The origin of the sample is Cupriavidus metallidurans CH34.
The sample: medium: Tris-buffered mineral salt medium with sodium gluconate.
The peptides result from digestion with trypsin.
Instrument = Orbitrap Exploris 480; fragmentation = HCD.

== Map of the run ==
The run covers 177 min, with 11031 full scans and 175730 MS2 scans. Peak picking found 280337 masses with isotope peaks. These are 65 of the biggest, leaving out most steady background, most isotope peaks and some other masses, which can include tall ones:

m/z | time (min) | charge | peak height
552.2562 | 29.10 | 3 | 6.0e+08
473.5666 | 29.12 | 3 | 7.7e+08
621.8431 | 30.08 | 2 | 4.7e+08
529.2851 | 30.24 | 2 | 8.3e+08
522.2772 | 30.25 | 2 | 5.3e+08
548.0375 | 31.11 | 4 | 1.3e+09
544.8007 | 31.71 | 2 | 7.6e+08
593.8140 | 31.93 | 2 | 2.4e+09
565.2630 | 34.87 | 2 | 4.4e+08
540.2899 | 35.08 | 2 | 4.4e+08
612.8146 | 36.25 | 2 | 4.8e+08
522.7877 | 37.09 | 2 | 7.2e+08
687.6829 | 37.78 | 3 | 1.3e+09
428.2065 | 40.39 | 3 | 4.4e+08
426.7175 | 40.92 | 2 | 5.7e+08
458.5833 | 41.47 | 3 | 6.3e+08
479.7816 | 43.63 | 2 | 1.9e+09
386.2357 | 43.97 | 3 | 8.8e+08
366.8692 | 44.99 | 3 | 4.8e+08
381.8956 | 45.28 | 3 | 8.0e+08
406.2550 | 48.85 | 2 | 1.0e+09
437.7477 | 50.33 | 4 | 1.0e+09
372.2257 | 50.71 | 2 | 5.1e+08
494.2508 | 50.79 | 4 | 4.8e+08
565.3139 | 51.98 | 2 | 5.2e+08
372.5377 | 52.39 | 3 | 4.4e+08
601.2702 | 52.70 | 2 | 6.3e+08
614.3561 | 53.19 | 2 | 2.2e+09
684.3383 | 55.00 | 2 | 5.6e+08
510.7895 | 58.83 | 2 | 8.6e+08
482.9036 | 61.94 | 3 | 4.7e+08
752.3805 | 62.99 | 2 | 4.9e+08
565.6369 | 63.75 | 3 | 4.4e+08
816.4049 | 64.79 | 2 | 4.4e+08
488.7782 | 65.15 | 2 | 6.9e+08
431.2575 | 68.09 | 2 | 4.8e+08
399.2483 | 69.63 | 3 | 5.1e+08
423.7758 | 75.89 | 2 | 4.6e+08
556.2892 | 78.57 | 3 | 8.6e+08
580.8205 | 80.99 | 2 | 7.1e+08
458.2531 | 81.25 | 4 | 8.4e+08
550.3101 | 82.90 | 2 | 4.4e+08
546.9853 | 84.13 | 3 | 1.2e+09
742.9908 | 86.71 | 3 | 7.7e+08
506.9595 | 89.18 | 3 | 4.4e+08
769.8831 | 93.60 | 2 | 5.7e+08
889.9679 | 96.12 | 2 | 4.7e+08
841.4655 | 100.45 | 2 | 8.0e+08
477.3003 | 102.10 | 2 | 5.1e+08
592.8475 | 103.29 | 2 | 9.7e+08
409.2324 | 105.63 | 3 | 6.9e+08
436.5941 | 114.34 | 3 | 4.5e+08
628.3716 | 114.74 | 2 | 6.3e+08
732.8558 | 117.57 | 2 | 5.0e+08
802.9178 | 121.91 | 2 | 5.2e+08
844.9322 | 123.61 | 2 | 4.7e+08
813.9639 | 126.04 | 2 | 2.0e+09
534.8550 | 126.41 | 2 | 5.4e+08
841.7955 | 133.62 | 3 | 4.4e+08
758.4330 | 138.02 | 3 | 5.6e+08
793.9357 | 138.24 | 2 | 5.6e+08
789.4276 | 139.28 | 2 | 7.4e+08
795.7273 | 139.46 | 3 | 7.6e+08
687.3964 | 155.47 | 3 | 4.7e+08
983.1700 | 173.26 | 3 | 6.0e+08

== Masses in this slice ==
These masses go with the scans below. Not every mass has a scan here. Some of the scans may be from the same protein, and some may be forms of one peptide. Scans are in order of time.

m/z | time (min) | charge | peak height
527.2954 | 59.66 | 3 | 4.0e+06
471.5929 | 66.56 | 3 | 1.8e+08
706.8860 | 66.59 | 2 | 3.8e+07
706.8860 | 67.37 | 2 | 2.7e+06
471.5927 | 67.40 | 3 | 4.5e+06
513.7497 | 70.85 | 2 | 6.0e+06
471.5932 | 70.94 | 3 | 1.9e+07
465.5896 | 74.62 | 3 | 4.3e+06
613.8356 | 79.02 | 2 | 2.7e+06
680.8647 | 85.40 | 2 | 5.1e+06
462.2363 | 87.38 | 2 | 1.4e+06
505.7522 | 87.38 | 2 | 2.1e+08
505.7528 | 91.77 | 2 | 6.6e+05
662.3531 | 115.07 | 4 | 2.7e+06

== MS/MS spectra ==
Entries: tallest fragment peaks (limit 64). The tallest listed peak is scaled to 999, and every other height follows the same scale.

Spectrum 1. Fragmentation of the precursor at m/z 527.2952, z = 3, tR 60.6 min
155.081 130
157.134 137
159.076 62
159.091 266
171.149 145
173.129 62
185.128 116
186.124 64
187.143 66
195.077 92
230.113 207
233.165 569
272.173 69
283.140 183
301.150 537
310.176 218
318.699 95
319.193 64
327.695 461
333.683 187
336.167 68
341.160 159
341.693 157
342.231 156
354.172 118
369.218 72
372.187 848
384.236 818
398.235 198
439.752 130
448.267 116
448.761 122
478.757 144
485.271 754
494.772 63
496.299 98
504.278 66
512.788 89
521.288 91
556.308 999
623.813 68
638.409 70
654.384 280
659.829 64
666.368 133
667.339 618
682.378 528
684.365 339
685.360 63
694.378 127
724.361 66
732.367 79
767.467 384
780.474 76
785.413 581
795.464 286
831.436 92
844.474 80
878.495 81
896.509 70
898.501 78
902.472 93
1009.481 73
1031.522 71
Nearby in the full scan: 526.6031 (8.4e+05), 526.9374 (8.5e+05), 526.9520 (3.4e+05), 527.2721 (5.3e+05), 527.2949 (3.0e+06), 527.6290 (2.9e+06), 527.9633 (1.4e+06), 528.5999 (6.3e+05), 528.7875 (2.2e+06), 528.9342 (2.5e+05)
Leading candidate: GKRPGWLTQALAN[Ammonia-loss]GK
Confidence: 75%
Competing matches: another sequence or form, probability 25%
Protein: Histone-like nucleoid-structuring protein HNS-like: transcriptional regulator (stpA, Q1LH27), if the peptide is right
Peak identities:
301.150 → y3
372.187 → y4
485.271 → y5
556.308 → y6
684.365 → y7
785.413 → y8
898.501 → y9
186.124 → b2
496.299 → b5
682.378 → b6
341.693 → b6^2
795.464 → b7
398.235 → b7^2
896.509 → b8
448.761 → b8^2
512.788 → b9^2
283.140 → y3-H2O
667.339 → y7-NH3
878.495 → b8-H2O
439.752 → b8-H2O^2
504.278 → b9-NH3^2
654.384 → a6
767.467 → a7
521.288 → prec-H2O^3
155.081 → internal-PG
157.134 → internal-AL-CO
185.128 → internal-AL
230.113 → internal-TQ
341.160 → internal-PGW
159.091 → W immonium

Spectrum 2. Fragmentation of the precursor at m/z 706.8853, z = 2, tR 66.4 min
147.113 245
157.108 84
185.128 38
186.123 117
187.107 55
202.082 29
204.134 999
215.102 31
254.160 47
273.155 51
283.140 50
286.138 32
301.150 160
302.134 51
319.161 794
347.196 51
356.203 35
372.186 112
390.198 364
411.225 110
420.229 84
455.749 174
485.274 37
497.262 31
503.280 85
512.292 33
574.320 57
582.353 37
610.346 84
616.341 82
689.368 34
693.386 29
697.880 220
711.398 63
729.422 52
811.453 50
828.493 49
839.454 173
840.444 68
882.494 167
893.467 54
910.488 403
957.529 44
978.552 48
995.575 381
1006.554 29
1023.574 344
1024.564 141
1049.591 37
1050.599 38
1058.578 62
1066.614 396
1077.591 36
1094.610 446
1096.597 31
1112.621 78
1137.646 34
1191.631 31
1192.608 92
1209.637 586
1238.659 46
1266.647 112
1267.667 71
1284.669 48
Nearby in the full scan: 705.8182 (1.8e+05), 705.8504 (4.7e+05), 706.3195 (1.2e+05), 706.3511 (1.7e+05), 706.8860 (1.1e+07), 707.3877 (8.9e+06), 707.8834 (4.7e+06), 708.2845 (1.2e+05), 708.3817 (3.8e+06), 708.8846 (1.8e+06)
Leading candidate: RPGWLTQALAN[Deamidated]GK
Confidence: 99%
Competing matches: n/a
Protein: Histone-like nucleoid-structuring protein HNS-like: transcriptional regulator (stpA, Q1LH27)
Peak identities:
147.113 → y1
204.134 → y2
319.161 → y3
390.198 → y4
503.280 → y5
574.320 → y6
254.160 → b2
497.262 → b4
610.346 → b5
711.398 → b6
356.203 → b6^2
839.454 → b7
420.229 → b7^2
910.488 → b8
455.749 → b8^2
1023.574 → b9
512.292 → b9^2
1094.610 → b10
1209.637 → b11
1266.647 → b12
186.123 → y2-H2O
187.107 → y2-NH3
301.150 → y3-H2O
302.134 → y3-NH3
372.186 → y4-H2O
1238.659 → y12-H2O
693.386 → b6-H2O
347.196 → b6-H2O^2
411.225 → b7-H2O^2
893.467 → b8-NH3
1006.554 → b9-NH3
1077.591 → b10-NH3
1191.631 → b11-H2O
1192.608 → b11-NH3
582.353 → a5
811.453 → a7
882.494 → a8
995.575 → a9
1066.614 → a10
697.880 → prec-H2O^2
185.128 → internal-AL

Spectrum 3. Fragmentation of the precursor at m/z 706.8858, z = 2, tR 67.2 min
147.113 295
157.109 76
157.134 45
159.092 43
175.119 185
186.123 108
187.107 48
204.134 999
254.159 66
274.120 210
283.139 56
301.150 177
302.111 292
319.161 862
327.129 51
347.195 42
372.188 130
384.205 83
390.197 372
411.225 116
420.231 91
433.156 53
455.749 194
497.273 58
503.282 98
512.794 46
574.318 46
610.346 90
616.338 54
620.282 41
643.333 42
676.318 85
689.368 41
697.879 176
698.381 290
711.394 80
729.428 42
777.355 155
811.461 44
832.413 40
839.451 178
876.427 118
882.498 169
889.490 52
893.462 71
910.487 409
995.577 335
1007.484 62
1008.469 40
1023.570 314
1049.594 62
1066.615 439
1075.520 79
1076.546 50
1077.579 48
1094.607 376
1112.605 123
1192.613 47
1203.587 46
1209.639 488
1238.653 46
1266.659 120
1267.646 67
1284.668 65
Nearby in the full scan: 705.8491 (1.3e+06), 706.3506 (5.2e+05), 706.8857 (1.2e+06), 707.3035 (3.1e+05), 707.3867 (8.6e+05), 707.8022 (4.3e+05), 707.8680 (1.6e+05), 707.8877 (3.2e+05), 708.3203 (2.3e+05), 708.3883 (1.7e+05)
Same precursor as scan 2. Shared peaks include scan 2's b11, b12, y1, y2, y3, y4, y5 and y6.
Leading candidate: RPGWLTQALAN[Deamidated]GK
Confidence: 99%
Competing matches: n/a
Protein: Histone-like nucleoid-structuring protein HNS-like: transcriptional regulator (stpA, Q1LH27)
Peak identities:
147.113 → y1
204.134 → y2
319.161 → y3
390.197 → y4
503.282 → y5
574.318 → y6
254.159 → b2
610.346 → b5
711.394 → b6
839.451 → b7
420.231 → b7^2
910.487 → b8
455.749 → b8^2
1023.570 → b9
1094.607 → b10
1209.639 → b11
1266.659 → b12
186.123 → y2-H2O
187.107 → y2-NH3
301.150 → y3-H2O
372.188 → y4-H2O
1238.653 → y12-H2O
347.195 → b6-H2O^2
411.225 → b7-H2O^2
893.462 → b8-NH3
1077.579 → b10-NH3
1192.613 → b11-NH3
811.461 → a7
882.498 → a8
995.577 → a9
1066.615 → a10
697.879 → prec-H2O^2
159.092 → W immonium
698.381 → prec-H2O^2 iso1

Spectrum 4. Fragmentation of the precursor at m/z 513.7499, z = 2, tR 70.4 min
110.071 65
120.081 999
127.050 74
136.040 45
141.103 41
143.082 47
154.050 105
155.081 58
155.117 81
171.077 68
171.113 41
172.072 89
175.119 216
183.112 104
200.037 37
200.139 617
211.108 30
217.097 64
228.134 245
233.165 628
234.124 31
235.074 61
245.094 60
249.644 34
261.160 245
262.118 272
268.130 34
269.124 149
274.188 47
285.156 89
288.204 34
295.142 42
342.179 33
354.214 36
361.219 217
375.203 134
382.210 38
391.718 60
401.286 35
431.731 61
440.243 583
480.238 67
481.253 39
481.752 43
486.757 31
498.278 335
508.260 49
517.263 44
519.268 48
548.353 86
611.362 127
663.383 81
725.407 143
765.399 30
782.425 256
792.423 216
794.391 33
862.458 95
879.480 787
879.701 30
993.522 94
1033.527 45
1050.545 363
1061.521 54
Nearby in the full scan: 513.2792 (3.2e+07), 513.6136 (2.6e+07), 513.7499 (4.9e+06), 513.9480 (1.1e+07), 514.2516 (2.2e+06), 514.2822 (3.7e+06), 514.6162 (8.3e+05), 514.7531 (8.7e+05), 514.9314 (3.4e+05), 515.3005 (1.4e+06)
Leading candidate: SM[Oxidation]EDFLIR
Confidence: 99%
Competing matches: n/a
Protein: Histone-like nucleoid-structuring protein HNS-like: transcriptional regulator (stpA, Q1LH27)
Peak identities:
175.119 → y1
288.204 → y2
401.286 → y3
548.353 → y4
663.383 → y5
792.423 → y6
235.074 → b2
171.077 → b2-CH4SO
481.752 → prec-CH4SO^2
120.081 → F immonium
Probable co-eluting peptide: IFNIGNPGNIHSVR (3+, m/z 513.28): b2 261.160, y2 274.188, y3 361.219, b3 375.203, y4 498.278, y5 611.362, y6 725.407, y7 782.425, y8 879.480, y9 993.522, y10 1050.545

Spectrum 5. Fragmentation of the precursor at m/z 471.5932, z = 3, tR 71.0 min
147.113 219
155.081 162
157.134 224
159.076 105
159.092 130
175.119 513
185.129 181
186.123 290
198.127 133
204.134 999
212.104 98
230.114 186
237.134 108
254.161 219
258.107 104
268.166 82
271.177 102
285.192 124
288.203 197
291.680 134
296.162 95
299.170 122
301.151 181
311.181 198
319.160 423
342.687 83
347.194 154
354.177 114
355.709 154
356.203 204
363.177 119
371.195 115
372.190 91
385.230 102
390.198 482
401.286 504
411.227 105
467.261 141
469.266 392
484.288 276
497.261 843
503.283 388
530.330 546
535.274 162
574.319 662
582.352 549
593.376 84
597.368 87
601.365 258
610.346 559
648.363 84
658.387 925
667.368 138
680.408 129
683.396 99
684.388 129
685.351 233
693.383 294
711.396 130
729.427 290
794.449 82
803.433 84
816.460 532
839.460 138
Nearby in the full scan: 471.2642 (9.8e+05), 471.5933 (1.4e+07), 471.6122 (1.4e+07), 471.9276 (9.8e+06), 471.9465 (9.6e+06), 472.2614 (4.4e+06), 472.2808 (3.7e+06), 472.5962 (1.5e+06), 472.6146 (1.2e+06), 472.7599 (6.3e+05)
Same neutral mass as scan 3, in a different charge state, but 4 min later. The peaks in common include that scan's b6, b7, y1, y2, y3, y4, y5 and y6.
Leading candidate: RPGWLTQALAN[Deamidated]GK
Confidence: 99%
Competing matches: n/a
Protein: Histone-like nucleoid-structuring protein HNS-like: transcriptional regulator (stpA, Q1LH27)
Peak identities:
147.113 → y1
204.134 → y2
319.160 → y3
390.198 → y4
503.283 → y5
574.319 → y6
803.433 → y8
254.161 → b2
311.181 → b3
497.261 → b4
610.346 → b5
711.396 → b6
356.203 → b6^2
839.460 → b7
186.123 → y2-H2O
301.151 → y3-H2O
372.190 → y4-H2O
685.351 → y7-NH3
237.134 → b2-NH3
693.383 → b6-H2O
347.194 → b6-H2O^2
411.227 → b7-H2O^2
469.266 → a4
582.352 → a5
683.396 → a6
155.081 → internal-PG
157.134 → internal-AL-CO
185.129 → internal-AL
212.104 → internal-TQ-H2O
230.114 → internal-TQ
371.195 → internal-ALAN[Deamidated]
159.092 → W immonium

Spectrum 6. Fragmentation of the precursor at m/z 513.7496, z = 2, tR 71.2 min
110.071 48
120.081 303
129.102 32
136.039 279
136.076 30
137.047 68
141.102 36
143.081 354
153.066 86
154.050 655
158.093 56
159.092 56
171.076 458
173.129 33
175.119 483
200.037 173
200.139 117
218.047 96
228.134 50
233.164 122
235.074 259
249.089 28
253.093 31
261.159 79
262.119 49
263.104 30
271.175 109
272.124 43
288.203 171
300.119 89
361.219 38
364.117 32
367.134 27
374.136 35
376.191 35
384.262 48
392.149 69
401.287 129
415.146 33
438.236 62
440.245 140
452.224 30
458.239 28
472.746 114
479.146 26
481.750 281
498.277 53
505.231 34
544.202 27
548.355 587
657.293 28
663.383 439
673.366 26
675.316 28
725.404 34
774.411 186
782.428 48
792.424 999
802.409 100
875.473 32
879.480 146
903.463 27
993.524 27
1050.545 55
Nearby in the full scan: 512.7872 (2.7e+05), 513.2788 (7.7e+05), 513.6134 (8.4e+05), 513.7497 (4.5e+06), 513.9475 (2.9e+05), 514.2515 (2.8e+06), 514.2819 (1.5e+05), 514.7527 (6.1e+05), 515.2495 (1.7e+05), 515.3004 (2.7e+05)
Same precursor as scan 4. The peaks in common include scan 4's b2, y1, y2, y3, y4, y5 and y6.
Leading candidate: SM[Oxidation]EDFLIR
Confidence: 99%
Competing matches: n/a
Protein: Histone-like nucleoid-structuring protein HNS-like: transcriptional regulator (stpA, Q1LH27)
Peak identities:
175.119 → y1
288.203 → y2
401.287 → y3
548.355 → y4
663.383 → y5
792.424 → y6
235.074 → b2
364.117 → b3
479.146 → b4
158.093 → y1-NH3
271.175 → y2-NH3
384.262 → y3-NH3
774.411 → y6-H2O
171.076 → b2-CH4SO
300.119 → b3-CH4SO
415.146 → b4-CH4SO
481.750 → prec-CH4SO^2
505.231 → prec-NH3^2
263.104 → internal-DF
120.081 → F immonium
Probable co-eluting peptide: IFNIGNPGNIHSVR (3+, m/z 513.28): b2 261.159, y3 361.219, y4 498.277, y6 725.404, y7 782.428, y8 879.480, y9 993.524, y10 1050.545

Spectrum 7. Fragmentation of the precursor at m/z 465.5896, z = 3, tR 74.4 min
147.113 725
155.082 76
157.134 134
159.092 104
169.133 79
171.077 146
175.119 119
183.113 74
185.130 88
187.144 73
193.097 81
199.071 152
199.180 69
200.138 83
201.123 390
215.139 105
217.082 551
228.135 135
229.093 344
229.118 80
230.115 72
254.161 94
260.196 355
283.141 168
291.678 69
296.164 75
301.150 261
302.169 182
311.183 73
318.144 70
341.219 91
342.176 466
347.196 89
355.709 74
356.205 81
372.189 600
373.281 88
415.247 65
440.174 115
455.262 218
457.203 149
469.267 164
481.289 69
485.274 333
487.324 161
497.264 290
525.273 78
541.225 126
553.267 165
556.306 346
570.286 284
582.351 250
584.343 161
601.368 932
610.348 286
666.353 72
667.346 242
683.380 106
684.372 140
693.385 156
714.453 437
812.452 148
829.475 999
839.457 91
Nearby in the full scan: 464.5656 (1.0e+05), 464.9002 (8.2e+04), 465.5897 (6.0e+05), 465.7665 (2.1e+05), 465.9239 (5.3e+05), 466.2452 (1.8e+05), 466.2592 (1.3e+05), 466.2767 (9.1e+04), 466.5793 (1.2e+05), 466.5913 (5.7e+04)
Compared with scan 2, the neutral mass is about 18.01 Da lighter. Recurring here: scan 2's b2, b4, b5, b6^2, b7 and y1. Shifted by that mass: that scan's y3 to 301.150, y4 to 372.189, y5 to 485.274, y6 to 556.306.
Leading candidate: RPGWLTQALAN[Ammonia-loss]GK
Confidence: 70%
Competing matches: another sequence or form, probability 30%
Protein: Histone-like nucleoid-structuring protein HNS-like: transcriptional regulator (stpA, Q1LH27), if the peptide is right
Peak identities:
147.113 → y1
301.150 → y3
372.189 → y4
485.274 → y5
556.306 → y6
684.372 → y7
254.161 → b2
311.183 → b3
497.264 → b4
610.348 → b5
356.205 → b6^2
839.457 → b7
283.141 → y3-H2O
667.346 → y7-NH3
693.385 → b6-H2O
347.196 → b6-H2O^2
469.267 → a4
582.351 → a5
159.092 → W immonium

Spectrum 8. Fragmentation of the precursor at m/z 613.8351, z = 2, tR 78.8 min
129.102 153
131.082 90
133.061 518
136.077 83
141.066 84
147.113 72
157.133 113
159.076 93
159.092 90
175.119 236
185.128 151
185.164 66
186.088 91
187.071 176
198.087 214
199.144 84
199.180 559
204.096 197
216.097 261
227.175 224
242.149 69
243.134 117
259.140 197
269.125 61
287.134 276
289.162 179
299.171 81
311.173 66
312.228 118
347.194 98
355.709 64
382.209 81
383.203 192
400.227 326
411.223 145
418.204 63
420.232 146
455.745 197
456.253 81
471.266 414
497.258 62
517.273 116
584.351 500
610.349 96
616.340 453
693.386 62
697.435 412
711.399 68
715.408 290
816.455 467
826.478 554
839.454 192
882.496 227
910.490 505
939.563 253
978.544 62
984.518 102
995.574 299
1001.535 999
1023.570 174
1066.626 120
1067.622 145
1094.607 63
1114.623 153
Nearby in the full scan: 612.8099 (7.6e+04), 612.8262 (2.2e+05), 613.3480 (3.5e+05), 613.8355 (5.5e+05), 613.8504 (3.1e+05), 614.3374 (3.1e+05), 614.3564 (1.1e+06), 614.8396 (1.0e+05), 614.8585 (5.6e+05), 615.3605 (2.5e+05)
Relative to scan 2, the neutral mass is about 186.10 Da lighter. Shared peaks include scan 2's b5, b6, b7, b7^2, b8, b8^2, b9 and b10. Moved by the same mass: scan 2's y3 to 133.061 (y1 here), y4 to 204.096 (y2 here).
Leading candidate: RPGWLTQALAN
Confidence: 99%
Competing matches: n/a
Protein: Histone-like nucleoid-structuring protein HNS-like: transcriptional regulator (stpA, Q1LH27)
Peak identities:
133.061 → y1
204.096 → y2
497.258 → b4
610.349 → b5
711.399 → b6
839.454 → b7
420.232 → b7^2
910.490 → b8
455.745 → b8^2
1023.570 → b9
1094.607 → b10
186.088 → y2-H2O
187.071 → y2-NH3
299.171 → y3-H2O
693.386 → b6-H2O
347.194 → b6-H2O^2
411.223 → b7-H2O^2
882.496 → a8
995.574 → a9
159.092 → W immonium

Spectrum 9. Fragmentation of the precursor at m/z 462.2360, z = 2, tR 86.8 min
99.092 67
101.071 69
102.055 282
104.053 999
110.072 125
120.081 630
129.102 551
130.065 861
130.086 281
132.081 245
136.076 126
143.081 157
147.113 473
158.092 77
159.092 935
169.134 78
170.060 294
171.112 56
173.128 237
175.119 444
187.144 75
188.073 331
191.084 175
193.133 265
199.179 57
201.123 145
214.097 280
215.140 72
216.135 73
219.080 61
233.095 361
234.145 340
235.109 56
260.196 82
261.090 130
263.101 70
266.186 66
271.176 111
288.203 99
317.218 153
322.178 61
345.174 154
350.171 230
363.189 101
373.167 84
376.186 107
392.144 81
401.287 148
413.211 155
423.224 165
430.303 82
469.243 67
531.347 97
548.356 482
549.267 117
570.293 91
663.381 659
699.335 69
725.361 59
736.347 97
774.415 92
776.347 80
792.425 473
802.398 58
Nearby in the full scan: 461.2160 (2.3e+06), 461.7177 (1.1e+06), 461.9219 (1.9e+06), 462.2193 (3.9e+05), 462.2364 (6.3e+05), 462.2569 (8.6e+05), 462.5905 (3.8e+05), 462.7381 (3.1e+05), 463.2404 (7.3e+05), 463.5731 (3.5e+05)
Against scan 6, the neutral mass is about 103.03 Da lighter. The peaks in common include that scan's y1, y2, y3, y4, y5 and y6. Shifted by that mass: that scan's b3 to 261.090 (b2 here).
Leading candidate: MEDFLIR
Confidence: 99%
Competing matches: n/a
Protein: Histone-like nucleoid-structuring protein HNS-like: transcriptional regulator (stpA, Q1LH27)
Peak identities:
175.119 → y1
288.203 → y2
401.287 → y3
548.356 → y4
663.381 → y5
792.425 → y6
261.090 → b2
158.092 → y1-NH3
271.176 → y2-NH3
774.415 → y6-H2O
233.095 → a2
376.186 → internal-DFL
392.144 → internal-EDF
102.055 → E immonium
104.053 → M immonium
120.081 → F immonium

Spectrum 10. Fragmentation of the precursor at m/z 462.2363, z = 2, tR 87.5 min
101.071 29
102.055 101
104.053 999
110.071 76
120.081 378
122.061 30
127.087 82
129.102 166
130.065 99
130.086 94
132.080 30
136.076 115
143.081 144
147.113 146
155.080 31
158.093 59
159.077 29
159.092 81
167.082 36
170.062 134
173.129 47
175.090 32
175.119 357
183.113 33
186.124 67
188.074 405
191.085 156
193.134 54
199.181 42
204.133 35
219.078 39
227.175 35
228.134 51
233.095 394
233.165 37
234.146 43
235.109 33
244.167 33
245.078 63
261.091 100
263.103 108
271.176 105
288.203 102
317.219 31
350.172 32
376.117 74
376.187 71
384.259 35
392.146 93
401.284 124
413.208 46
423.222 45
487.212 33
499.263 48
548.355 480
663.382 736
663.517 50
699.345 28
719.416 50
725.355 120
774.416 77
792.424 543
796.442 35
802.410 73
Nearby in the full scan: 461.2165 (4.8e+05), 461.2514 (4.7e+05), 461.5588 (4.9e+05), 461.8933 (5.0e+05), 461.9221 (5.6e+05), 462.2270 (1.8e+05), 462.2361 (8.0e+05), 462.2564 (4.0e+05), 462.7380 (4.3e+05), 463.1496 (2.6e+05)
Same precursor as scan 9. Shared peaks include scan 9's b2, y1, y2, y3, y4, y5 and y6.
Leading candidate: MEDFLIR
Confidence: 99%
Competing matches: n/a
Protein: Histone-like nucleoid-structuring protein HNS-like: transcriptional regulator (stpA, Q1LH27)
Peak identities:
175.119 → y1
288.203 → y2
401.284 → y3
548.355 → y4
663.382 → y5
792.424 → y6
261.091 → b2
376.117 → b3
158.093 → y1-NH3
271.176 → y2-NH3
384.259 → y3-NH3
774.416 → y6-H2O
233.095 → a2
199.181 → internal-LI-CO
227.175 → internal-LI
235.109 → internal-DF-CO
245.078 → internal-ED
263.103 → internal-DF
376.187 → internal-DFL
392.146 → internal-EDF
102.055 → E immonium
104.053 → M immonium
120.081 → F immonium

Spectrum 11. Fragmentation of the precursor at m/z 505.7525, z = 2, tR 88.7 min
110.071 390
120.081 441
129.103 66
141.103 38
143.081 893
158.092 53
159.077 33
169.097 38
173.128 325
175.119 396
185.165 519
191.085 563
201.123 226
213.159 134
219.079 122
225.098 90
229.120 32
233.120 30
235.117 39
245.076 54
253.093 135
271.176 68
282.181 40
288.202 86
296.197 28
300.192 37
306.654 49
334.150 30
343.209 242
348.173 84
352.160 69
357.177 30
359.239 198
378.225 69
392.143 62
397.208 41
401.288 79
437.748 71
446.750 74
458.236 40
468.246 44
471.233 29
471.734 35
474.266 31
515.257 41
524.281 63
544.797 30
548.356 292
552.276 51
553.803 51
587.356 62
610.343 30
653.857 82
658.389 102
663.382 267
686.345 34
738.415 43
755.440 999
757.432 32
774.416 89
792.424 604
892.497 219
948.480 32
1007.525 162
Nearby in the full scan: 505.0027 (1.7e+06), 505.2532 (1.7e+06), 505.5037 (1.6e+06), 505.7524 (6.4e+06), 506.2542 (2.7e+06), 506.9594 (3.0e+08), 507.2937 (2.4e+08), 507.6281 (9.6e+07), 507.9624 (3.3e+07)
Compared with scan 6, this peptide measures about 15.99 Da lighter. Shared peaks include scan 6's y1, y2, y3, y4, y5 and y6. Shifted by that mass: that scan's b2 to 219.079.
Leading candidate: SMEDFLIR
Confidence: 99%
Competing matches: n/a
Protein: Histone-like nucleoid-structuring protein HNS-like: transcriptional regulator (stpA, Q1LH27)
Peak identities:
175.119 → y1
288.202 → y2
401.288 → y3
548.356 → y4
663.382 → y5
792.424 → y6
219.079 → b2
158.092 → y1-NH3
271.176 → y2-NH3
774.416 → y6-H2O
191.085 → a2
392.143 → internal-EDF
120.081 → F immonium

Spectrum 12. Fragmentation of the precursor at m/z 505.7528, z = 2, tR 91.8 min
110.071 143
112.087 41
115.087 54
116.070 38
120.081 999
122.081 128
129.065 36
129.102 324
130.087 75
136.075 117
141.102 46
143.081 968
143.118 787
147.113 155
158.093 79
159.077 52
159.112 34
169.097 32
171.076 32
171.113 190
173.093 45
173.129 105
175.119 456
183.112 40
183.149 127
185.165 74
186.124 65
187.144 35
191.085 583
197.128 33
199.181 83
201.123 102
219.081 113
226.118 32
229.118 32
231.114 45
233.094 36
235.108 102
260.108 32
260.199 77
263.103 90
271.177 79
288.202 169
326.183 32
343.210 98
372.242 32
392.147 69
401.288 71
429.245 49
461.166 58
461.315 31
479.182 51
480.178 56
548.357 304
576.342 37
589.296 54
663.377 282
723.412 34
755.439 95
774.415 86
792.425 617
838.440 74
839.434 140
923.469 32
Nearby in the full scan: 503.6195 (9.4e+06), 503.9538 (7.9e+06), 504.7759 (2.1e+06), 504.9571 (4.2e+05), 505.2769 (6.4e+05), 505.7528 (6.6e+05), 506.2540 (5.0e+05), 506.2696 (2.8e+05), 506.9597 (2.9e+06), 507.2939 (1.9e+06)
Same precursor as scan 11, but 3 min later. The peaks in common include that scan's b2, y1, y2, y3, y4, y5 and y6.
Leading candidate: SMEDFLIR
Confidence: 99%
Competing matches: n/a
Protein: Histone-like nucleoid-structuring protein HNS-like: transcriptional regulator (stpA, Q1LH27)
Peak identities:
175.119 → y1
288.202 → y2
401.288 → y3
548.357 → y4
663.377 → y5
792.425 → y6
923.469 → y7
219.081 → b2
158.093 → y1-NH3
271.177 → y2-NH3
774.415 → y6-H2O
191.085 → a2
235.108 → internal-DF-CO
263.103 → internal-DF
392.147 → internal-EDF
112.087 → R-NH3 immonium
120.081 → F immonium

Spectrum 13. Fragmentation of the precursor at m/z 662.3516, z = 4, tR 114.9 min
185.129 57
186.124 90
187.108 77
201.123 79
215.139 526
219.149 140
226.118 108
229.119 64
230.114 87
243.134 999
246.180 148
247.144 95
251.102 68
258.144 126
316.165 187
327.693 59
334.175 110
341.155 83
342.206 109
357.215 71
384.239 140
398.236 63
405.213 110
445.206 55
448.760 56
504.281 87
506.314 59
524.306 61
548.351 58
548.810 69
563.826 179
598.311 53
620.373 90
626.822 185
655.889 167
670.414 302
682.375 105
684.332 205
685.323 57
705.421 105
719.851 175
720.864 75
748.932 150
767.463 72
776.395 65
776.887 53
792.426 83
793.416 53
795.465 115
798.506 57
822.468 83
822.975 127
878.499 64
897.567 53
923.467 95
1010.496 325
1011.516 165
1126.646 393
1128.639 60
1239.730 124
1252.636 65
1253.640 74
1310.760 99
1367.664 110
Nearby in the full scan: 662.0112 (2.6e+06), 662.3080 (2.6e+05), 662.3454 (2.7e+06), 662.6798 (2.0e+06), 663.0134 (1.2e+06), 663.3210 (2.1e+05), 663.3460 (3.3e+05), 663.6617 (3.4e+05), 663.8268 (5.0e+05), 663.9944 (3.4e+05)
Against scan 12, this peptide measures about 1635.89 Da heavier. The peaks in common include that scan's y4, y6 and y7.
Leading candidate: GKRPGWLTQALANGK[Carboxymethyl]SMEDFLIR
Confidence: 65%
Competing matches: another sequence or form, probability 35%
Protein: Histone-like nucleoid-structuring protein HNS-like: transcriptional regulator (stpA, Q1LH27), if the peptide is right
Peak identities:
548.351 → y4
792.426 → y6
923.467 → y7
1010.496 → y8
1367.664 → y11
684.332 → y11^2
719.851 → y12^2
776.395 → y13^2
186.124 → b2
682.375 → b6
795.465 → b7
398.236 → b7^2
448.760 → b8^2
878.499 → b8-H2O
504.281 → b9-NH3^2
445.206 → internal-NGK[Carboxymethyl]S

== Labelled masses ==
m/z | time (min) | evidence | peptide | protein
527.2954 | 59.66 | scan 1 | GKRPGWLTQALAN[Ammonia-loss]GK (uncertain) | stpA, if the peptide is right
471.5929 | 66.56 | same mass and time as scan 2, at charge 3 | RPGWLTQALAN[Deamidated]GK | stpA
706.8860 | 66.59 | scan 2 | RPGWLTQALAN[Deamidated]GK | stpA
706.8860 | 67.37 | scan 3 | RPGWLTQALAN[Deamidated]GK | stpA
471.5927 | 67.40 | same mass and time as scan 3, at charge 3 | RPGWLTQALAN[Deamidated]GK | stpA
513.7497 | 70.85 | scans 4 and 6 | SM[Oxidation]EDFLIR | stpA
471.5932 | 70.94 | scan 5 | RPGWLTQALAN[Deamidated]GK | stpA
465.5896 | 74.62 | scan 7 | RPGWLTQALAN[Ammonia-loss]GK (uncertain) | stpA, if the peptide is right
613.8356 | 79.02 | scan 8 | RPGWLTQALAN | stpA
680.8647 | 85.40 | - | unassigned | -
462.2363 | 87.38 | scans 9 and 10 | MEDFLIR | stpA
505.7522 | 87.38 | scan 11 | SMEDFLIR | stpA
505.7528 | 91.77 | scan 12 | SMEDFLIR | stpA
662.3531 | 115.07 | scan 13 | GKRPGWLTQALANGK[Carboxymethyl]SMEDFLIR (uncertain) | stpA, if the peptide is right

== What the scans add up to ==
- Scans 2, 3, 4, 5, 6, 8, 9, 10, 11 and 12: 4 peptides of Histone-like nucleoid-structuring protein HNS-like: transcriptional regulator (stpA, Q1LH27). These scans cover residues 82-102 of its 102 residues. Scans 1, 7 and 13 may belong here too.